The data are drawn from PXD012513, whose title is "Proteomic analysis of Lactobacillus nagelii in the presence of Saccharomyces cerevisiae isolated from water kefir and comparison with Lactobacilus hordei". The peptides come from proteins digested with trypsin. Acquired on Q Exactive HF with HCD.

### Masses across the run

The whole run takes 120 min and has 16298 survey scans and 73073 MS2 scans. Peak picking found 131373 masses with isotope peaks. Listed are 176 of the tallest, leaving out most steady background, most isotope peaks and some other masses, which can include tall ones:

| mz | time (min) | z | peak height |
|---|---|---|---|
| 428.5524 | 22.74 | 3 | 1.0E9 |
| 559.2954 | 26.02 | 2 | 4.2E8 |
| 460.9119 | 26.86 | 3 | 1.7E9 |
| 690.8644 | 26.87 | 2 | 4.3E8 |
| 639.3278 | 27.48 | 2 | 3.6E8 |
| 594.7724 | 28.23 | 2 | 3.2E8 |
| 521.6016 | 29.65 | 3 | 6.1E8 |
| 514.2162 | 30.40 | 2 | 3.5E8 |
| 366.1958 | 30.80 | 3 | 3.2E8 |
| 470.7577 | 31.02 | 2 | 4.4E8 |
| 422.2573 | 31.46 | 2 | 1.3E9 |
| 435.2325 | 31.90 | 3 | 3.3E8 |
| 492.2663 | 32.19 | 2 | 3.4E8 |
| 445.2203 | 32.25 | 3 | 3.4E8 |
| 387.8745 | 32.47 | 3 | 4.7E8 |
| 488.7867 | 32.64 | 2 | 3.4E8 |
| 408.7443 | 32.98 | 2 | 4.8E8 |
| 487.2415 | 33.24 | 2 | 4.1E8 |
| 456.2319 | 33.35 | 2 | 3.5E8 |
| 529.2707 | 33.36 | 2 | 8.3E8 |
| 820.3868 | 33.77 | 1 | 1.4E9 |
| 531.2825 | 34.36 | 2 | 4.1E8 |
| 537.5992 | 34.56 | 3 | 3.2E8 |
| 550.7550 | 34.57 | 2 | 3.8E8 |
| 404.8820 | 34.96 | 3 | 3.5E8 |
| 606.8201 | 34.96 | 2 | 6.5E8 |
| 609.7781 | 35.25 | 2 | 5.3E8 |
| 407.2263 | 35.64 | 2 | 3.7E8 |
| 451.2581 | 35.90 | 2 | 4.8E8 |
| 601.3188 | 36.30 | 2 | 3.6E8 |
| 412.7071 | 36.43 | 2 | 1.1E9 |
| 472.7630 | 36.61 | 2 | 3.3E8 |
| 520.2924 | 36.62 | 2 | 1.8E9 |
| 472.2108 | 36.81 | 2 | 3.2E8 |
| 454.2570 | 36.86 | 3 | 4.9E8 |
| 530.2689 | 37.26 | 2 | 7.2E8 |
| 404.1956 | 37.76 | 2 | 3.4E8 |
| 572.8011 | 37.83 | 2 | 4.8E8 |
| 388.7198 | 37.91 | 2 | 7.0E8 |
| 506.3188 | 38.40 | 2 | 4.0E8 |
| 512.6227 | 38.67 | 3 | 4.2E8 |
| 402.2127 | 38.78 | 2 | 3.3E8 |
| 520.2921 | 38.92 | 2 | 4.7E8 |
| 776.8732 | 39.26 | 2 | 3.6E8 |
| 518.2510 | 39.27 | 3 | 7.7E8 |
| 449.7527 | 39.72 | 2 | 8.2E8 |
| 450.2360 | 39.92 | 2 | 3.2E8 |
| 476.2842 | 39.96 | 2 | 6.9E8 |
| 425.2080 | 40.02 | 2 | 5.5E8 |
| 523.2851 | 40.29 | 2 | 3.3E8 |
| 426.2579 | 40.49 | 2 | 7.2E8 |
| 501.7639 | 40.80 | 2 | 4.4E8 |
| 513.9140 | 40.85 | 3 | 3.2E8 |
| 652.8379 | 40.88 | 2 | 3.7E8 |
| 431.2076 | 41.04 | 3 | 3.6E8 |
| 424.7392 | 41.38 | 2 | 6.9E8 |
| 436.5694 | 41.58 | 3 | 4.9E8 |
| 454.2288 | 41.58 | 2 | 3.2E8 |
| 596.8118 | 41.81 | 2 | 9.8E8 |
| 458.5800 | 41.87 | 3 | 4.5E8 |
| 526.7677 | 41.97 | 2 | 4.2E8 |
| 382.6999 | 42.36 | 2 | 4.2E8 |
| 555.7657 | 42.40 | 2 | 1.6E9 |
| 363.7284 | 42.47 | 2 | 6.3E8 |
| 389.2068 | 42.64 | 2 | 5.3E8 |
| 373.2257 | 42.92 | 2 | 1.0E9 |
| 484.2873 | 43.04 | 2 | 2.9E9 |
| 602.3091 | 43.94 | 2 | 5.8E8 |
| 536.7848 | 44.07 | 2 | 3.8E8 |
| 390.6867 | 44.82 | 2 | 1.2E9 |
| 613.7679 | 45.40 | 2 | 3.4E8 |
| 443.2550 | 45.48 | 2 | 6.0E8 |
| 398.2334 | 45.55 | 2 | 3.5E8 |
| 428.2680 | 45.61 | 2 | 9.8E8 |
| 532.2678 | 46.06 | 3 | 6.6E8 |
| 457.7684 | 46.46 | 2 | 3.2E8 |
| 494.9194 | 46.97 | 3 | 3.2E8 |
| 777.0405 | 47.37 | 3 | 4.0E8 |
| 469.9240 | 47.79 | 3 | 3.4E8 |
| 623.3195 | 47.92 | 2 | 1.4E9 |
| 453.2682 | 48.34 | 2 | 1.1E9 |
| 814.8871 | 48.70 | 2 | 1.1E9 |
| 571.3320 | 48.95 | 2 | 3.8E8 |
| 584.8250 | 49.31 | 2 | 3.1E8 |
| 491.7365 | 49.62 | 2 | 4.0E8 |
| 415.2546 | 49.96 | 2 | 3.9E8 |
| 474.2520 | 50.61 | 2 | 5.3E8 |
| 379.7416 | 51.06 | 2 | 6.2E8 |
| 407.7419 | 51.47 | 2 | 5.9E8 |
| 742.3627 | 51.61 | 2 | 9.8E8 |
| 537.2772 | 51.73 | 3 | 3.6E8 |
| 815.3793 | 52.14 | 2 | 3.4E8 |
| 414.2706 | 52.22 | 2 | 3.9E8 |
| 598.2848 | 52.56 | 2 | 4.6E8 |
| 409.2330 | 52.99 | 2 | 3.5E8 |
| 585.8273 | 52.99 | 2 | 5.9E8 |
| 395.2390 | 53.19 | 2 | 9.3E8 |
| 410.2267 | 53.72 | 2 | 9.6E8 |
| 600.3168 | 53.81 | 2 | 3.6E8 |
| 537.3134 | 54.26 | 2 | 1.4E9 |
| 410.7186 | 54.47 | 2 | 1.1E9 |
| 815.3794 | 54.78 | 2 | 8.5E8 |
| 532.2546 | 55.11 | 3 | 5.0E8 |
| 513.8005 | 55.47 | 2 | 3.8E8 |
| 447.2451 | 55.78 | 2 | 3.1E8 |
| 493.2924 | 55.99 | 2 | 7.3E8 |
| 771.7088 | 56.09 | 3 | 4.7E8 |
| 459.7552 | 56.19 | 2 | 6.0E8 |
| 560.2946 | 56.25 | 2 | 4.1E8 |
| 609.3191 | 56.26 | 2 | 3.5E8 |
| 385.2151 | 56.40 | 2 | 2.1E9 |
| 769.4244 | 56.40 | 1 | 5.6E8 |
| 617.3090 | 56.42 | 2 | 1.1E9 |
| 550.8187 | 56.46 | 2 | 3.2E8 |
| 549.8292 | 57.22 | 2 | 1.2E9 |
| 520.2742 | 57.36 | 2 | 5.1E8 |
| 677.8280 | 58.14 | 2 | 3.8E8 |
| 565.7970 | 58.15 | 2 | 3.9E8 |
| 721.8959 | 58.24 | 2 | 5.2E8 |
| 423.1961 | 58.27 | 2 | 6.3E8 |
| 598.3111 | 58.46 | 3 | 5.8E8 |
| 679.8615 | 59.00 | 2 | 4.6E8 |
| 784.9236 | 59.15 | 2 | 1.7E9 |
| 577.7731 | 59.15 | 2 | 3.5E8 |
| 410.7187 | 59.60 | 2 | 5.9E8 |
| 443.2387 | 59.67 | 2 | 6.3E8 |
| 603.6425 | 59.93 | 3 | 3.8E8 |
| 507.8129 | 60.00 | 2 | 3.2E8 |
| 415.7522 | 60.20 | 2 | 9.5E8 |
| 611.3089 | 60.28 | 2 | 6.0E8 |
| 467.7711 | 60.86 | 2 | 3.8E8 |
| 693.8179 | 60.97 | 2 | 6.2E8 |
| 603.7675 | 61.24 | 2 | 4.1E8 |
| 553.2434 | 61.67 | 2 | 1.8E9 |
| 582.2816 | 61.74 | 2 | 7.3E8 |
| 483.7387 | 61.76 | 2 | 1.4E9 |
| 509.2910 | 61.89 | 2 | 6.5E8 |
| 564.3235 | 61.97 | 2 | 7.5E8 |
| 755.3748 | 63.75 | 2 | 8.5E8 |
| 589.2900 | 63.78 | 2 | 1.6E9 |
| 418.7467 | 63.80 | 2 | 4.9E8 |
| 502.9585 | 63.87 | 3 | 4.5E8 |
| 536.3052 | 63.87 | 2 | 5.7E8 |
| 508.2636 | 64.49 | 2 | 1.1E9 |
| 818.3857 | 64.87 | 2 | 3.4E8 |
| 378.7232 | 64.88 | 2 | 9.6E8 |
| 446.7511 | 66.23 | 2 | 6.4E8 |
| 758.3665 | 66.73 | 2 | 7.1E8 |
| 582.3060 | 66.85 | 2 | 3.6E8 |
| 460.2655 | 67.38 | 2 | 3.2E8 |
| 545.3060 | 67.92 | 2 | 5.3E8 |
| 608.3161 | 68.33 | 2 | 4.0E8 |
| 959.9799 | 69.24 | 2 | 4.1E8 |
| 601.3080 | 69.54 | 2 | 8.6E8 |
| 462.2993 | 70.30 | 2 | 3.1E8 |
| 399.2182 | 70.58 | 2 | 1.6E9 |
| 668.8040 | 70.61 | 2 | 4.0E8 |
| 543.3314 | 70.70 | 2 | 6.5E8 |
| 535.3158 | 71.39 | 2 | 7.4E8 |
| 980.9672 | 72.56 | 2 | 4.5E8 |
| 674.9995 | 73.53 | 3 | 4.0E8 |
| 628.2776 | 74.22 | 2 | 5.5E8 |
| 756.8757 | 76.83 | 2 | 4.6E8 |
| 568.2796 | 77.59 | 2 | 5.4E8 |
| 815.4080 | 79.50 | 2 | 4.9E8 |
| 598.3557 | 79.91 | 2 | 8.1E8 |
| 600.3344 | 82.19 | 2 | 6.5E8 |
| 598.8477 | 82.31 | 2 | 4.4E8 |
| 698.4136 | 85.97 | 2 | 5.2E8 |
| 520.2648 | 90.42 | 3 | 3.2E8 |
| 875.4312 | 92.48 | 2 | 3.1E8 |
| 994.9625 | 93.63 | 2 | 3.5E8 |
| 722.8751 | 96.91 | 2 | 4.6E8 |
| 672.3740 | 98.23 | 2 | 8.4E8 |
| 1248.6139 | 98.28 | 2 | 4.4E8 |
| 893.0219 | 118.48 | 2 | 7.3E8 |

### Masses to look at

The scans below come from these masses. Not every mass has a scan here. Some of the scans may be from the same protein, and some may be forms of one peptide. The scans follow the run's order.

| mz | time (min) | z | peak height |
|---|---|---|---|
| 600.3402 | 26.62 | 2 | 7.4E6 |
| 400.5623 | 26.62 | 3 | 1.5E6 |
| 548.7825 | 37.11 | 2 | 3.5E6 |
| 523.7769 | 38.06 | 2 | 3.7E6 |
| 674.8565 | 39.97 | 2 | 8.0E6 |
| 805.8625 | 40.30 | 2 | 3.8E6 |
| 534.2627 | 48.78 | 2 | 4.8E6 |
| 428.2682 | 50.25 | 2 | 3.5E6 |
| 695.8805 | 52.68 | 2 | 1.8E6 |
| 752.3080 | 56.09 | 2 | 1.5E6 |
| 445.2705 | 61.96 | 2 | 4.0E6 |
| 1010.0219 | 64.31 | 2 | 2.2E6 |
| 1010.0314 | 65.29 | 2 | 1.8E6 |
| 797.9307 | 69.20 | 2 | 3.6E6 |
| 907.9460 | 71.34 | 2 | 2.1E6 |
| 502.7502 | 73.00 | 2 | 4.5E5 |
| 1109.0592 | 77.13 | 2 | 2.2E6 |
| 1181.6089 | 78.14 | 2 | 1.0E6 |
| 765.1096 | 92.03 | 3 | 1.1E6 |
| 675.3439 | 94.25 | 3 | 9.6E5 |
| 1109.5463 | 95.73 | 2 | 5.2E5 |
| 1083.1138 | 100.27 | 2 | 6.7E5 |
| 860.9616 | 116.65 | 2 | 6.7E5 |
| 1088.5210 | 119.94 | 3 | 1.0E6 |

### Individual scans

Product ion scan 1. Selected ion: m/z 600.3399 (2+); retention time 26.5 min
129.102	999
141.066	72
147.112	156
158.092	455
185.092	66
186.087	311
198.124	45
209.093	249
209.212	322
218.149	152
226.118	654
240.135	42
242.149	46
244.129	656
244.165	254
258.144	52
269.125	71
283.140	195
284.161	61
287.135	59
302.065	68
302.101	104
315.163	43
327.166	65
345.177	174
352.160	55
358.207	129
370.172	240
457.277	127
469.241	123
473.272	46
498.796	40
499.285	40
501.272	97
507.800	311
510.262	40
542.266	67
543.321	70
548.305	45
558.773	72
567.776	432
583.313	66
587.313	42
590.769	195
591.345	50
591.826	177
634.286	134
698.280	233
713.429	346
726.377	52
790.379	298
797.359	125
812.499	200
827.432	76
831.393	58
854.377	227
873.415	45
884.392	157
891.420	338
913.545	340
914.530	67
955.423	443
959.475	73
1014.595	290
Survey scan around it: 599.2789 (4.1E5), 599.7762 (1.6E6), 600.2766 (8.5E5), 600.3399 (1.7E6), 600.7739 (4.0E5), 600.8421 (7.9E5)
Peaks accounted for: 147.11 (y1 +K); 244.17 (y2 +P); 358.21 (y3 +N); 713.43 (y6 +LNK); 812.50 (y7 +V); 913.55 (y8 +T); 457.28 (y8^2+); 1014.60 (y9 +T); 507.80 (y9^2+); 543.32 (y10^2+ +A); 186.09 (b2 +NA); 287.14 (b3 +T); 129.10 (y1-H2O); 498.80 (y9-H2O^2+); 499.29 (y9-NH3^2+); 269.13 (b3-H2O); 370.17 (b4-H2O); 469.24 (b5-H2O); 583.31 (b6-NH3); 158.09 (a2); 591.83 (parent-NH3^2+)
Candidate: NATTVLNKNPK
Certainty: 0.99

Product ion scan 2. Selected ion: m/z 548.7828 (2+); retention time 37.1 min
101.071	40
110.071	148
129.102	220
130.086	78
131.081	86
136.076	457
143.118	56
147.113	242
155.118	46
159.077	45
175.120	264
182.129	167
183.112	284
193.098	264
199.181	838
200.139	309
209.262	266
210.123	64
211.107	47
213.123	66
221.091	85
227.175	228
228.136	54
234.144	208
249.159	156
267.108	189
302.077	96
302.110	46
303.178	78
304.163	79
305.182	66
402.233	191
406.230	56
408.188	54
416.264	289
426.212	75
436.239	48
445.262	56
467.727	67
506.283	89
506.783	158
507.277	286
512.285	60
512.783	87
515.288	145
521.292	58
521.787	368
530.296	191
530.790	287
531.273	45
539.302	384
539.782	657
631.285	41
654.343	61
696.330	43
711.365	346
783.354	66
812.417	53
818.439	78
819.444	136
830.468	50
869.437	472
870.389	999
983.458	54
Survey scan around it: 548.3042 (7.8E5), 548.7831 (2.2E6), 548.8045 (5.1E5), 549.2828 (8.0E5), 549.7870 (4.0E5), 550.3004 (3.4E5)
Peaks accounted for: 147.11 (y1 +K); 234.14 (y2 +S); 305.18 (y3 +A); 406.23 (y4 +T); 507.28 (y5 +T); 654.34 (y6 +F); 711.37 (y7 +G); 812.42 (y8 +T); 869.44 (y9 +G); 228.14 (b2 +QV); 129.10 (y1-H2O); 130.09 (y1-NH3); 426.21 (y9-H2O^2+); 210.12 (b2-H2O); 211.11 (b2-NH3); 101.07 (a1); 200.14 (a2); 539.78 (parent-H2O^2+)
Candidate: QVGTGFTTASK
Certainty: 0.99

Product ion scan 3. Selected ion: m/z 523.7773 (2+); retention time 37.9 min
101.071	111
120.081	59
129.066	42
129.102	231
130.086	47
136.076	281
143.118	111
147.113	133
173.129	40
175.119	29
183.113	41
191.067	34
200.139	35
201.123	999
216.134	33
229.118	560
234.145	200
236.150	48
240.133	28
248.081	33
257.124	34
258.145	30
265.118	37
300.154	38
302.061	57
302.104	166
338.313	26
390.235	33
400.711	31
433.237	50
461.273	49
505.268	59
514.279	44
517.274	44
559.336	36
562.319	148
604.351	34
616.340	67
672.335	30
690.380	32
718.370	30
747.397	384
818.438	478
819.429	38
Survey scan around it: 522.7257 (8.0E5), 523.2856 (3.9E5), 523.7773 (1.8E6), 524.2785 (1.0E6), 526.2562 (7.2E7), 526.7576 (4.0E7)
Peaks accounted for: 147.11 (y1 +K); 461.27 (y4 +SNI); 562.32 (y5 +T); 690.38 (y6 +Q); 747.40 (y7 +G); 818.44 (y8 +A); 229.12 (b2 +DL); 300.15 (b3 +A); 129.10 (y1-H2O); 130.09 (y1-NH3); 400.71 (y8-H2O^2+); 201.12 (a2); 129.07 (AG internal); 257.12 (AGQ internal); 101.07 (Imm-Q)
Candidate: DLAGQTSNIK
Certainty: 0.99

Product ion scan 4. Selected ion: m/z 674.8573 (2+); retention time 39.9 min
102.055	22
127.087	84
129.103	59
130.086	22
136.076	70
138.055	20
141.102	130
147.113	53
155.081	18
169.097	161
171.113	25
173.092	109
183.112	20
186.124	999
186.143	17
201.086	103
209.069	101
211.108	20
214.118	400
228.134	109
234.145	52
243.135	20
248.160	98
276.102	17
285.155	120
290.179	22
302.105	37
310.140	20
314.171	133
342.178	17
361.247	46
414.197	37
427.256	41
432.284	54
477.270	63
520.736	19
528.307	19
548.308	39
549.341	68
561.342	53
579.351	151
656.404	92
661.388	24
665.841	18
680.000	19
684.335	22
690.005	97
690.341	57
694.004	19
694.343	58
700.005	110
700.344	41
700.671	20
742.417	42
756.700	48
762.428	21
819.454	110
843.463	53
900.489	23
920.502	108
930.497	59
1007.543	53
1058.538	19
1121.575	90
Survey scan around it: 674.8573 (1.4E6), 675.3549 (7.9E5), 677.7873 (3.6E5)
Peaks accounted for: 147.11 (y1 +K); 234.15 (y2 +S); 477.27 (y5 +SGV); 548.31 (y6 +A); 661.39 (y7 +L); 762.43 (y8 +T); 819.45 (y9 +G); 920.50 (y10 +T); 1007.54 (y11 +S); 1121.58 (y12 +N); 228.13 (b2 +LN); 342.18 (b3 +N); 129.10 (y1-H2O); 130.09 (y1-NH3); 211.11 (b2-NH3); 665.84 (parent-H2O^2+)
Candidate: LNNSTGTLASGVSK
Certainty: 0.99

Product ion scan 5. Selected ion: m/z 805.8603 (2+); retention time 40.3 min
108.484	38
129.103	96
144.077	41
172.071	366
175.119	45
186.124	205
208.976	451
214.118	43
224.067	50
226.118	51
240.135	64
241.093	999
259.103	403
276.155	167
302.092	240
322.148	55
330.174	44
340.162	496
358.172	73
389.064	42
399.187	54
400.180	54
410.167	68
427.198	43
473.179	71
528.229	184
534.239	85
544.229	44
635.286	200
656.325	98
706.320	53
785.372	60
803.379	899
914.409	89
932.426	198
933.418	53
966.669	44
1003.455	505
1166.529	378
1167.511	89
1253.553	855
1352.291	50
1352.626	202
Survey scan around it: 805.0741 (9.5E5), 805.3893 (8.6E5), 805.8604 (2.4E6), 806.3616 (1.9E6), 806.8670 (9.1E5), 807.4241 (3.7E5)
Peaks accounted for: 276.16 (y2 +KE); 534.24 (y4 +EE); 635.29 (y5 +T); 706.32 (y6 +A); 803.38 (y7 +P); 932.43 (y8 +E); 1003.46 (y9 +A); 1166.53 (y10 +Y); 1253.55 (y11 +S); 1352.63 (y12 +V); 172.07 (b2 +NG); 259.10 (b3 +S); 358.17 (b4 +V); 785.37 (y7-H2O); 914.41 (y8-H2O); 241.09 (b3-H2O); 340.16 (b4-H2O); 427.20 (b5-H2O); 144.08 (a2); 330.17 (a4); 399.19 (EPAT internal); 528.23 (PATEE internal); 656.33 (PATEEK internal)
Candidate: NGSVSYAEPATEEKE
Certainty: 0.99

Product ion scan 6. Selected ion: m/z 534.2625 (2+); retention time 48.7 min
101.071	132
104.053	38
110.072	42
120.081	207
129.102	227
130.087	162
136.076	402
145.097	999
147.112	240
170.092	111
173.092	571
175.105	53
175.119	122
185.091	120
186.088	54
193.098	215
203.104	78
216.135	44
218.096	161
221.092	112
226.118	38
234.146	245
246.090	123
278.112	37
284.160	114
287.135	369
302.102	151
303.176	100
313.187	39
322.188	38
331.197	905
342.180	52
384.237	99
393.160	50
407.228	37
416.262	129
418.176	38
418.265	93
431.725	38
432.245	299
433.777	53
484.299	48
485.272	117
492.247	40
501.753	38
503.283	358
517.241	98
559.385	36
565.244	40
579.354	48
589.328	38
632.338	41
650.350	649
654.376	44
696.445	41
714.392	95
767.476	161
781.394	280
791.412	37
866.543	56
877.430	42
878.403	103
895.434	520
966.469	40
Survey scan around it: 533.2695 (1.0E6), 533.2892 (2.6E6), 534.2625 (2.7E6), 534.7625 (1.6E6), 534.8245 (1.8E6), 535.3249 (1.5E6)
Peaks accounted for: 147.11 (y1 +K); 234.15 (y2 +S); 331.20 (y3 +P); 432.25 (y4 +T); 503.28 (y5 +A); 650.35 (y6 +F); 781.39 (y7 +M); 895.43 (y8 +N); 966.47 (y9 +A); 173.09 (b2 +TA); 287.14 (b3 +N); 418.18 (b4 +M); 565.24 (b5 +F); 129.10 (y1-H2O); 130.09 (y1-NH3); 216.14 (y2-H2O); 313.19 (y3-H2O); 485.27 (y5-H2O); 632.34 (y6-H2O); 877.43 (y8-H2O); 878.40 (y8-NH3); 145.10 (a2); 185.09 (PS internal); 186.09 (AN internal); 218.10 (NM-CO internal); 246.09 (NM internal); 393.16 (NMF internal); 104.05 (Imm-M); 120.08 (Imm-F)
Candidate: TANMFATPSK
Certainty: 0.99
Likely also present: TTVAHILVSK (2+, m/z 534.82): 203.10 (b2); 559.39 (y5); 696.45 (y6); 767.48 (y7); 866.54 (y8)

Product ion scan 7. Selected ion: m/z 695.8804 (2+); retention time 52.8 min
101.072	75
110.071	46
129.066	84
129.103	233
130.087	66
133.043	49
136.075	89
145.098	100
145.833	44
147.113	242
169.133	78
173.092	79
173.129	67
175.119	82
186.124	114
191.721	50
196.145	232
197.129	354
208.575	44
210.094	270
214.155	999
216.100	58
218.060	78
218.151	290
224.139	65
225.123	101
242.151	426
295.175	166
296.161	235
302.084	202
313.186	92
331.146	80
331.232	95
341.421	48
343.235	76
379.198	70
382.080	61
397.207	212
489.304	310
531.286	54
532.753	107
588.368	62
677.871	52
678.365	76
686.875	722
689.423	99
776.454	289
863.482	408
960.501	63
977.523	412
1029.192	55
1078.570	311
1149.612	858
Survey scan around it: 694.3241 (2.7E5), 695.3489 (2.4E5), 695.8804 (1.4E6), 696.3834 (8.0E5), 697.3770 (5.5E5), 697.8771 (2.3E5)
Peaks accounted for: 147.11 (y1 +K); 218.15 (y2 +A); 331.23 (y3 +L); 489.30 (y5 +SA); 588.37 (y6 +V); 689.42 (y7 +T); 776.45 (y8 +S); 863.48 (y9 +S); 977.52 (y10 +N); 1078.57 (y11 +T); 1149.61 (y12 +A); 242.15 (b2 +QI); 313.19 (b3 +A); 129.10 (y1-H2O); 130.09 (y1-NH3); 960.50 (y10-NH3); 531.29 (y11-NH3^2+); 224.14 (b2-H2O); 225.12 (b2-NH3); 295.18 (b3-H2O); 296.16 (b3-NH3); 397.21 (b4-NH3); 101.07 (a1); 214.16 (a2); 686.88 (parent-H2O^2+); 145.10 (AT-CO internal); 173.09 (AT internal); 216.10 (TN internal)
Candidate: QIATNSSTVSALAK
Certainty: 0.99

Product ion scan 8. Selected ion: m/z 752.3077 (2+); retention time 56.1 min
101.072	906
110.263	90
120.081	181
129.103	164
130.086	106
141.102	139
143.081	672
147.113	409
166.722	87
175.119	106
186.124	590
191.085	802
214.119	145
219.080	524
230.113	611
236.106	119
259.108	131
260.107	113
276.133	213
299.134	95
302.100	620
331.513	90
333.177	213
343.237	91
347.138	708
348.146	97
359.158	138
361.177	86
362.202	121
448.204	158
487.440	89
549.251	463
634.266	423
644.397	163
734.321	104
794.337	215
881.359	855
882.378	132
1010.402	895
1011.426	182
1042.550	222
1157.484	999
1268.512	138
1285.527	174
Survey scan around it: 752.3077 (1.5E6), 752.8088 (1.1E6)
Peaks accounted for: 147.11 (y1 +K); 333.18 (y3 +AD); 448.20 (y4 +D); 549.25 (y5 +T); 794.34 (y7 +NM); 881.36 (y8 +S); 1010.40 (y9 +E); 1157.48 (y10 +F); 1285.53 (y11 +Q); 219.08 (b2 +SM); 347.14 (b3 +Q); 129.10 (y1-H2O); 130.09 (y1-NH3); 1268.51 (y11-NH3); 634.27 (y11-H2O^2+); 191.09 (a2); 260.11 (MQ internal); 276.13 (QF internal); 302.10 (DAD internal); 101.07 (Imm-Q); 120.08 (Imm-F)
Candidate: SMQFESNMTDADK
Certainty: 0.99

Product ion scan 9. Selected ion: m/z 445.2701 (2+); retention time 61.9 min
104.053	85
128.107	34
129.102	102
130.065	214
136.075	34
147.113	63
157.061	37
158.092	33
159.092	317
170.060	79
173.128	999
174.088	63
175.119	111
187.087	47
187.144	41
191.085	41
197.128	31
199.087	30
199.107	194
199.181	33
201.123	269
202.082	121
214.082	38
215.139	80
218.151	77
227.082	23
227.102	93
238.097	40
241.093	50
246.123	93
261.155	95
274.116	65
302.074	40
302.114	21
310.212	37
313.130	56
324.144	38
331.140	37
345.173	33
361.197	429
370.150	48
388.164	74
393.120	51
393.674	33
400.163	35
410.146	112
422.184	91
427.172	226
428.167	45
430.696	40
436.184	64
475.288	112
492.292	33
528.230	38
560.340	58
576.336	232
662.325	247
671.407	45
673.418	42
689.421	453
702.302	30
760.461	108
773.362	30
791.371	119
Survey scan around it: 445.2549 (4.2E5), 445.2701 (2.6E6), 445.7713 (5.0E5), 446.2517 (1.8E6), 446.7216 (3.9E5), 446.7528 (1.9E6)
Peaks accounted for: 147.11 (y1 +K); 261.16 (y2 +N); 475.29 (y4 +LT); 576.34 (y5 +T); 689.42 (y6 +L); 201.12 (b2 +SI); 129.10 (y1-H2O); 345.17 (y3-NH3); 671.41 (y6-H2O); 173.13 (a2)
Candidate: SILTLTNK
Certainty: 0.99

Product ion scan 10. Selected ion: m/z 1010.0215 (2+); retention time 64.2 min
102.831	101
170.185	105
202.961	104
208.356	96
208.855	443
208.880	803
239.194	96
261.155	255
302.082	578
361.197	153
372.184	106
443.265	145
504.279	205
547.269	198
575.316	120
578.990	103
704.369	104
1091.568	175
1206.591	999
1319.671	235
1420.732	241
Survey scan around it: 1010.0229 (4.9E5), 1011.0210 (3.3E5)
Peaks accounted for: 261.16 (y2 +NK); 504.28 (y5 +SGV); 575.32 (y6 +A); 1091.57 (y12); 1206.59 (y13 +N[+0.9840]); 1319.67 (y14 +L); 1420.73 (y15 +T); 372.18 (NSGI internal)
Candidate: VNSGIQTLN[+0.9840]GSTGTLASGVNK
Certainty: 0.90

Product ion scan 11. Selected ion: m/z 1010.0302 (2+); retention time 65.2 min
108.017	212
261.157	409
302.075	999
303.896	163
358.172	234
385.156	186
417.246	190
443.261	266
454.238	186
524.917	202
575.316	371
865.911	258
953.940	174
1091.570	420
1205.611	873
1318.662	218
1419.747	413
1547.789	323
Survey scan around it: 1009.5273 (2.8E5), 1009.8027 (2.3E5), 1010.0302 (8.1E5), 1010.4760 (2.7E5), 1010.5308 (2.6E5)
Peaks accounted for: 261.16 (y2 +NK); 417.25 (y4 +GV); 575.32 (y6 +AS); 1091.57 (y12); 1205.61 (y13 +N); 1419.75 (y15 +TL); 1547.79 (y16 +Q); 358.17 (b4)
Candidate: VNSGIQTLNGSTGTLASGVNK via the M+1 peak
Certainty: 0.90

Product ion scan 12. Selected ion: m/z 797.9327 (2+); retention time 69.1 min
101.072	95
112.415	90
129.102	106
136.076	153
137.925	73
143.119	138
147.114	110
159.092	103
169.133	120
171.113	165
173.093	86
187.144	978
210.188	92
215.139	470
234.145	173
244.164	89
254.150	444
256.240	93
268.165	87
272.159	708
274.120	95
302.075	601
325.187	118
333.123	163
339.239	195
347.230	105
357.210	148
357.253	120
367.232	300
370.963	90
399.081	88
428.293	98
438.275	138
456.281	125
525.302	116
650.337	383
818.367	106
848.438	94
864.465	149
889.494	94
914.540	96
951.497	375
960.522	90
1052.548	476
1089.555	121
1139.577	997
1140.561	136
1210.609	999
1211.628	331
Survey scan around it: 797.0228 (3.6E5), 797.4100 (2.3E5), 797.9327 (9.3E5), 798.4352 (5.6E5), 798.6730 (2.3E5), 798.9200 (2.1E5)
Peaks accounted for: 147.11 (y1 +K); 234.15 (y2 +S); 347.23 (y3 +I); 650.34 (y6 +SSE); 864.47 (y8 +TL); 951.50 (y9 +S); 1052.55 (y10 +T); 1139.58 (y11 +S); 1210.61 (y12 +A); 171.11 (b2 +VA); 272.16 (b3 +T); 456.28 (b5 +IA); 129.10 (y1-H2O); 254.15 (b3-H2O); 367.23 (b4-H2O); 438.28 (b5-H2O); 525.30 (b6-H2O); 143.12 (a2); 244.16 (a3); 173.09 (AT internal); 187.14 (TI-CO internal); 215.14 (TI internal); 357.21 (ATIA internal)
Candidate: VATIASTSTLSSEISK
Certainty: 0.99

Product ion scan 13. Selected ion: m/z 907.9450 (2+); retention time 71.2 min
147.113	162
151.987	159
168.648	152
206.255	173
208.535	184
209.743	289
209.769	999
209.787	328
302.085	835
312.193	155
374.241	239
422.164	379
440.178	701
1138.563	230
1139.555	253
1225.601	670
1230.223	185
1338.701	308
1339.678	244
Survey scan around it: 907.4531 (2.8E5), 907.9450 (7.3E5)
Peaks accounted for: 147.11 (y1 +K); 374.24 (y4 +AGV); 1138.56 (y11); 1225.60 (y12 +S); 1338.70 (y13 +L)
Candidate: EGSTTLSDGLNTYTAGVK via the M+1 peak
Certainty: 0.90

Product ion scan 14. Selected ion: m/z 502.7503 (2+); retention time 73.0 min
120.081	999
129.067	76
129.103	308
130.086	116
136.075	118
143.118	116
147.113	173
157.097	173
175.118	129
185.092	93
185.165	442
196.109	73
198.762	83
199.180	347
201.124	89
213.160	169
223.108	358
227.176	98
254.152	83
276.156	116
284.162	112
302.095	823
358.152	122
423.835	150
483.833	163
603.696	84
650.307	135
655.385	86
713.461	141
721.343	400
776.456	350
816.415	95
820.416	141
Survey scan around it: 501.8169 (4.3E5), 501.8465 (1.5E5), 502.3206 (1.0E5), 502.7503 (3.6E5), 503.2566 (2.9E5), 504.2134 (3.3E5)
Peaks accounted for: nothing assigned
Candidate: no confident match

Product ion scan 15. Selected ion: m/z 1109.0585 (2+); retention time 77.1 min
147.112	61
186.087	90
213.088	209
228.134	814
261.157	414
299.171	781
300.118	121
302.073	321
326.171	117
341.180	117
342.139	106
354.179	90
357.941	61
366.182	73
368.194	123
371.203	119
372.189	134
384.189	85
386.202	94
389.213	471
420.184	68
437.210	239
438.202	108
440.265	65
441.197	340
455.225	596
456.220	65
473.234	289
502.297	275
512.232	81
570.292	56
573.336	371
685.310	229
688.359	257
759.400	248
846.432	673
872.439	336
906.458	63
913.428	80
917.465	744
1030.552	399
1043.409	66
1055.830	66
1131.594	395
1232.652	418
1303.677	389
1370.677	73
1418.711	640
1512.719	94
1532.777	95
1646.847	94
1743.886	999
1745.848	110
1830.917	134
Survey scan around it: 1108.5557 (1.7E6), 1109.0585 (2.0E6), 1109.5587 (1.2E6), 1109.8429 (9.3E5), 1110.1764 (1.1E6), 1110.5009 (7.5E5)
Peaks accounted for: 147.11 (y1 +K); 261.16 (y2 +N); 389.21 (y3 +Q); 502.30 (y4 +I); 573.34 (y5 +A); 688.36 (y6 +D); 759.40 (y7 +A); 846.43 (y8 +S); 917.47 (y9 +A); 1030.55 (y10 +L); 1131.59 (y11 +T); 1232.65 (y12 +T); 1303.68 (y13 +A); 1418.71 (y14 +D); 1743.89 (y17 +PDI); 872.44 (y17^2+); 1830.92 (y18 +S); 228.13 (b2 +IN); 299.17 (b3 +A); 386.20 (b4 +S); 473.23 (b5 +S); 570.29 (b6 +P); 685.31 (b7 +D); 913.43 (b9 +ID); 1370.68 (b14); 371.20 (y3-H2O); 372.19 (y3-NH3); 368.19 (b4-H2O); 455.23 (b5-H2O); 186.09 (NA internal); 213.09 (PD internal); 300.12 (SPD internal); 326.17 (PDI internal); 441.20 (PDID internal); 512.23 (PDIDA internal)
Candidate: INASSPDIDATTLASADAIQNK via the M+1 peak
Certainty: 0.99

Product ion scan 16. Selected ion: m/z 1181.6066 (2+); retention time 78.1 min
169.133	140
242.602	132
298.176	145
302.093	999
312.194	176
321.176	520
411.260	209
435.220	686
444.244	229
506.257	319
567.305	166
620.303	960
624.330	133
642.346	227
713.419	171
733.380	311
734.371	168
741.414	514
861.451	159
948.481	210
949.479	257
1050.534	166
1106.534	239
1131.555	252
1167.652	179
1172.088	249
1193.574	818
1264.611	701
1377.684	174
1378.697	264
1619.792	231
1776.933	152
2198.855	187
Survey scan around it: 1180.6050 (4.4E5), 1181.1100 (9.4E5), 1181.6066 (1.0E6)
Peaks accounted for: 321.18 (y3 +SSK); 435.22 (y4 +N); 506.26 (y5 +A); 620.30 (y6 +N); 733.38 (y7 +L); 861.45 (y8 +Q); 948.48 (y9 +S); 1106.53 (y11 +GT); 1193.57 (y12 +S); 1264.61 (y13 +A); 1377.68 (y14 +L); 1619.79 (y16 +NQ); 298.18 (b3 +VPT); 411.26 (b4 +L); 642.35 (b7 +SSG); 741.41 (b8 +V); 1167.65 (b12); 567.31 (b6-H2O); 624.33 (b7-H2O); 169.13 (a2); 713.42 (a8); 1172.09 (parent-NH3^2+); 312.19 (PTL internal); 949.48 (y9 13C); 1378.70 (y14 13C)
Candidate: VPTLSSGVNQLASGTSQLNANSSK via the M+2 peak
Certainty: 0.99

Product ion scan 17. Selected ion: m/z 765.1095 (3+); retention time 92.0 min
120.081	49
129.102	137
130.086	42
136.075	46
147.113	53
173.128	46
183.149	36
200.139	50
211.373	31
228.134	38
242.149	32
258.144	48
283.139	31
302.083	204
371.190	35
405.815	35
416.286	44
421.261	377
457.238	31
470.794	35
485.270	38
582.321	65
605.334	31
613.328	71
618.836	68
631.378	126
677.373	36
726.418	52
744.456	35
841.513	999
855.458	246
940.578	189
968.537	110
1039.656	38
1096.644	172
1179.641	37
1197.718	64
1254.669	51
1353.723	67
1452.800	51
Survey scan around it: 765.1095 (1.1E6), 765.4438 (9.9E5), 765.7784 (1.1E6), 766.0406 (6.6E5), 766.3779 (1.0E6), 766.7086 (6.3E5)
Peaks accounted for: 147.11 (y1 +K); 416.29 (y4 +GVI); 631.38 (y6 +SQ); 744.46 (y7 +L); 841.51 (y8 +P); 421.26 (y8^2+); 940.58 (y9 +V); 470.79 (y9^2+); 1039.66 (y10 +V); 1197.72 (y12 +TG); 457.24 (b4); 613.33 (b6 +GV); 726.42 (b7 +I); 855.46 (b8 +E); 968.54 (b9 +L); 1254.67 (b12 +QTG); 1353.72 (b13 +V); 677.37 (b13^2+); 1452.80 (b14 +V); 129.10 (y1-H2O); 130.09 (y1-NH3); 1179.64 (b11-H2O); 618.84 (b12-H2O^2+); 242.15 (LQ internal); 258.14 (TGV internal); 371.19 (ELQ internal); 582.32 (PLSQGV internal)
Candidate: KVNDGVIELQTGVVPLSQGVIK
Certainty: 0.99

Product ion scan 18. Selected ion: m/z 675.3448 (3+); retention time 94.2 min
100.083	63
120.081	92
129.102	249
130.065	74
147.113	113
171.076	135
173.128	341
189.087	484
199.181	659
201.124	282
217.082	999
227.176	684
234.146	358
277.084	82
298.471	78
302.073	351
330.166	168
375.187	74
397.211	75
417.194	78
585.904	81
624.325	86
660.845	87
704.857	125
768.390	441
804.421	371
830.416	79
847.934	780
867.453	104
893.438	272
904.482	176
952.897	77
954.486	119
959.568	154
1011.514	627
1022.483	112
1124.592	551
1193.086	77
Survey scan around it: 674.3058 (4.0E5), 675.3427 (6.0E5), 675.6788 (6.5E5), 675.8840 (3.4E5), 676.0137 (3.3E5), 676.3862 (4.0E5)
Peaks accounted for: 147.11 (y1 +K); 234.15 (y2 +S); 893.44 (y8); 1022.48 (y9 +E); 660.85 (y12^2+ +GKL); 804.42 (y15^2+ +SLS); 847.93 (y16^2+ +S); 904.48 (y17^2+ +L); 217.08 (b2 +TD); 330.17 (b3 +L); 417.19 (b4 +S); 129.10 (y1-H2O); 189.09 (a2); 173.13 (LS-CO internal); 201.12 (LS internal); 375.19 (SSLS internal)
Candidate: TDLSSLSGKLESMNDLVSK
Certainty: 0.90
Likely also present: LLIGSVTEYVTR (2+, m/z 675.88): 227.18 (b2); 768.39 (y6); 867.45 (y7); 954.49 (y8); 1011.51 (y9); 1124.59 (y10)

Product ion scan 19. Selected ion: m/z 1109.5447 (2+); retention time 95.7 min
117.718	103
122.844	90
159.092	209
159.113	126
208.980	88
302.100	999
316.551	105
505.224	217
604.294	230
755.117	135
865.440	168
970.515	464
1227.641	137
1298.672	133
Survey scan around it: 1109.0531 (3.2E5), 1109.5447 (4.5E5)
Peaks accounted for: 505.22 (y4); 604.29 (y5 +V); 970.52 (y9); 1227.64 (y12 +GSL); 1298.67 (y13 +A); 865.44 (y17^2+); 159.11 (a2); 159.09 (Imm-W)
Candidate: SVWDPYGNAGSLPVAVVNEDK via the M+1 peak
Certainty: 0.90

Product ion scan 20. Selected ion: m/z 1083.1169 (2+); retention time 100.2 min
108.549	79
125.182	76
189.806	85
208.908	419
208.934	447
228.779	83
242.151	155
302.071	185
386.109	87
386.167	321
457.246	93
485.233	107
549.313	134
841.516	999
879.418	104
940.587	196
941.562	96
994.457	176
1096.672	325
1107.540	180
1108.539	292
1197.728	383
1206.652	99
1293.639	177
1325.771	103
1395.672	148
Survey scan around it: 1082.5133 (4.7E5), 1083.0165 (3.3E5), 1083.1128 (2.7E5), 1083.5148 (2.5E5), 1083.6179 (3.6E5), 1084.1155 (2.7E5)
Compared with scan 17, the neutral mass is about 128.09 Da lighter. The peaks in common include that scan's y8, y9 and y12. Moved by the same mass: scan 17's b6 to 485.23 (b5 here).
Peaks accounted for: 841.52 (y8); 940.59 (y9 +V); 1096.67 (y11 +GV); 1197.73 (y12 +T); 1325.77 (y13 +Q); 386.17 (b4); 485.23 (b5 +V); 242.15 (LQ internal)
Candidate: VNDGVIELQTGVVPLSQGVIK
Certainty: 0.90

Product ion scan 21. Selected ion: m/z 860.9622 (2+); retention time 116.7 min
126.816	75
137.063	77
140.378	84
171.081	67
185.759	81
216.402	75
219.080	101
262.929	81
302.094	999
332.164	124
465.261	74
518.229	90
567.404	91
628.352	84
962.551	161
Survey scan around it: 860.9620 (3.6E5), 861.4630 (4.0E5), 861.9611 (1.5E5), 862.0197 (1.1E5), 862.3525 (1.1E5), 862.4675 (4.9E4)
Peaks accounted for: 962.55 (y10); 219.08 (b2 +SM); 332.16 (b3 +L); 518.23 (b5 +AD)
Candidate: SMLADLQTTLSTVAAAK
Certainty: 0.90

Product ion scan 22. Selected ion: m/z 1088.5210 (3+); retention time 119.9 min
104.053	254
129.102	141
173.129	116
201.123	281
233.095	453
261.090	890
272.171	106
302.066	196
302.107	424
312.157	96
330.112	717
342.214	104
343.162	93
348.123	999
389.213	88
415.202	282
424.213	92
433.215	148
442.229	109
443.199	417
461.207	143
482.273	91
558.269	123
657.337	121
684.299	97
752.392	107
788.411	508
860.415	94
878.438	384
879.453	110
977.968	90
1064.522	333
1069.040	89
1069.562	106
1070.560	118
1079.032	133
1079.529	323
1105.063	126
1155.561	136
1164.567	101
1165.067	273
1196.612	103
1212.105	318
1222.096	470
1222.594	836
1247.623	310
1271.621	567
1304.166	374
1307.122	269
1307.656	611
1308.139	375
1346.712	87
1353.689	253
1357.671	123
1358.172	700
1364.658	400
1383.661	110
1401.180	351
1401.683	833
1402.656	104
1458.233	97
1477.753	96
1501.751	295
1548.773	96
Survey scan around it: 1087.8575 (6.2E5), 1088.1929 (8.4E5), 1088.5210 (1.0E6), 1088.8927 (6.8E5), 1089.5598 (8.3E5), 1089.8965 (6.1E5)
Peaks accounted for: 878.44 (y8); 1064.52 (y20^2+); 1164.57 (y22^2+ +SL); 1222.10 (y23^2+ +D); 1271.62 (y24^2+ +V); 1307.12 (y25^2+ +A); 1357.67 (y26^2+ +T); 1401.18 (y27^2+ +S); 261.09 (b2 +ME); 348.12 (b3 +S); 461.21 (b4 +L); 129.10 (y1-H2O); 860.42 (y8-H2O); 1155.56 (y22-H2O^2+); 330.11 (b3-H2O); 443.20 (b4-H2O); 1383.66 (b27-H2O^2+); 233.10 (a2); 433.22 (a4); 104.05 (Imm-M); 1165.07 (y22^2+ 13C); 1222.59 (y23^2+ 13C); 1358.17 (y26^2+ 13C); 1401.68 (y27^2+ 13C)
Candidate: MESLSTAVDSLSSLMATSDKLTDSNAQTMVK via the M+2 peak
Certainty: 0.90

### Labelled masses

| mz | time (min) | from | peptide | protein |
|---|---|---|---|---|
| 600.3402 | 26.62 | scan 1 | NATTVLNKNPK | ABC-2 type transporter transmembrane domain-containing protein (A0A3Q8CML1) |
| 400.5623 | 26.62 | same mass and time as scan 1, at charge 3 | NATTVLNKNPK | ABC-2 type transporter transmembrane domain-containing protein (A0A3Q8CML1) |
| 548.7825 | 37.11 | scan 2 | QVGTGFTTASK | ABC-2 type transporter transmembrane domain-containing protein (A0A3Q8CML1) |
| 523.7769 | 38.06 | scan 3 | DLAGQTSNIK | ABC-2 type transporter transmembrane domain-containing protein (A0A3Q8CML1) |
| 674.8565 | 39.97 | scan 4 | LNNSTGTLASGVSK | ABC-2 type transporter transmembrane domain-containing protein (A0A3Q8CML1) |
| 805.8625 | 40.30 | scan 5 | NGSVSYAEPATEEKE | ABC-2 type transporter transmembrane domain-containing protein (A0A3Q8CML1) |
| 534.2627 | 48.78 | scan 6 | TANMFATPSK | ABC-2 type transporter transmembrane domain-containing protein (A0A3Q8CML1) |
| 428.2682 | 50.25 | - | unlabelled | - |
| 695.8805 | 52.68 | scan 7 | QIATNSSTVSALAK | ABC-2 type transporter transmembrane domain-containing protein (A0A3Q8CML1) |
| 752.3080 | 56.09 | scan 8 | SMQFESNMTDADK | ABC-2 type transporter transmembrane domain-containing protein (A0A3Q8CML1) |
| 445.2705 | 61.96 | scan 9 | SILTLTNK | ABC-2 type transporter transmembrane domain-containing protein (A0A3Q8CML1) |
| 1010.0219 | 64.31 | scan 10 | VNSGIQTLN[+0.9840]GSTGTLASGVNK | ABC-2 type transporter transmembrane domain-containing protein (A0A3Q8CML1) |
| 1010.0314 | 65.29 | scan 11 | VNSGIQTLNGSTGTLASGVNK via the M+1 peak | ABC-2 type transporter transmembrane domain-containing protein (A0A3Q8CML1) |
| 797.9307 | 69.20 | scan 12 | VATIASTSTLSSEISK | ABC-2 type transporter transmembrane domain-containing protein (A0A3Q8CML1) |
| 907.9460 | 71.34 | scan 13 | EGSTTLSDGLNTYTAGVK via the M+1 peak | ABC-2 type transporter transmembrane domain-containing protein (A0A3Q8CML1) |
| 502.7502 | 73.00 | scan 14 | unlabelled | - |
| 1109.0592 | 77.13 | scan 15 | INASSPDIDATTLASADAIQNK via the M+1 peak | ABC-2 type transporter transmembrane domain-containing protein (A0A3Q8CML1) |
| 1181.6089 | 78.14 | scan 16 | VPTLSSGVNQLASGTSQLNANSSK via the M+2 peak | ABC-2 type transporter transmembrane domain-containing protein (A0A3Q8CML1) |
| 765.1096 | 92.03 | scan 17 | KVNDGVIELQTGVVPLSQGVIK | ABC-2 type transporter transmembrane domain-containing protein (A0A3Q8CML1) |
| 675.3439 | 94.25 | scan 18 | TDLSSLSGKLESMNDLVSK | ABC-2 type transporter transmembrane domain-containing protein (A0A3Q8CML1) |
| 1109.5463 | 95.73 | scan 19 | SVWDPYGNAGSLPVAVVNEDK via the M+1 peak | ABC-2 type transporter transmembrane domain-containing protein (A0A3Q8CML1) |
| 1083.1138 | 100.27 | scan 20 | VNDGVIELQTGVVPLSQGVIK | ABC-2 type transporter transmembrane domain-containing protein (A0A3Q8CML1) |
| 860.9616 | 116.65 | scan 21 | SMLADLQTTLSTVAAAK | ABC-2 type transporter transmembrane domain-containing protein (A0A3Q8CML1) |
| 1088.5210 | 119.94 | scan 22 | MESLSTAVDSLSSLMATSDKLTDSNAQTMVK via the M+2 peak | ABC-2 type transporter transmembrane domain-containing protein (A0A3Q8CML1) |

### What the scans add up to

- Scans 1, 2, 3, 4, 5, 6, 7, 8, 9, 10, 11, 12, 13, 15, 16, 17, 18, 19, 20, 21 and 22: 20 peptides of ABC-2 type transporter transmembrane domain-containing protein (BSQ49_10225, A0A3Q8CML1, Liquorilactobacillus hordei). These scans cover residues 38-58, 115-125, 174-184, 191-230, 259-272, 294-314, 424-450, 463-489, 532-589, 611-648, 779-802, 837-846 and 1047-1061 of its 1061 residues.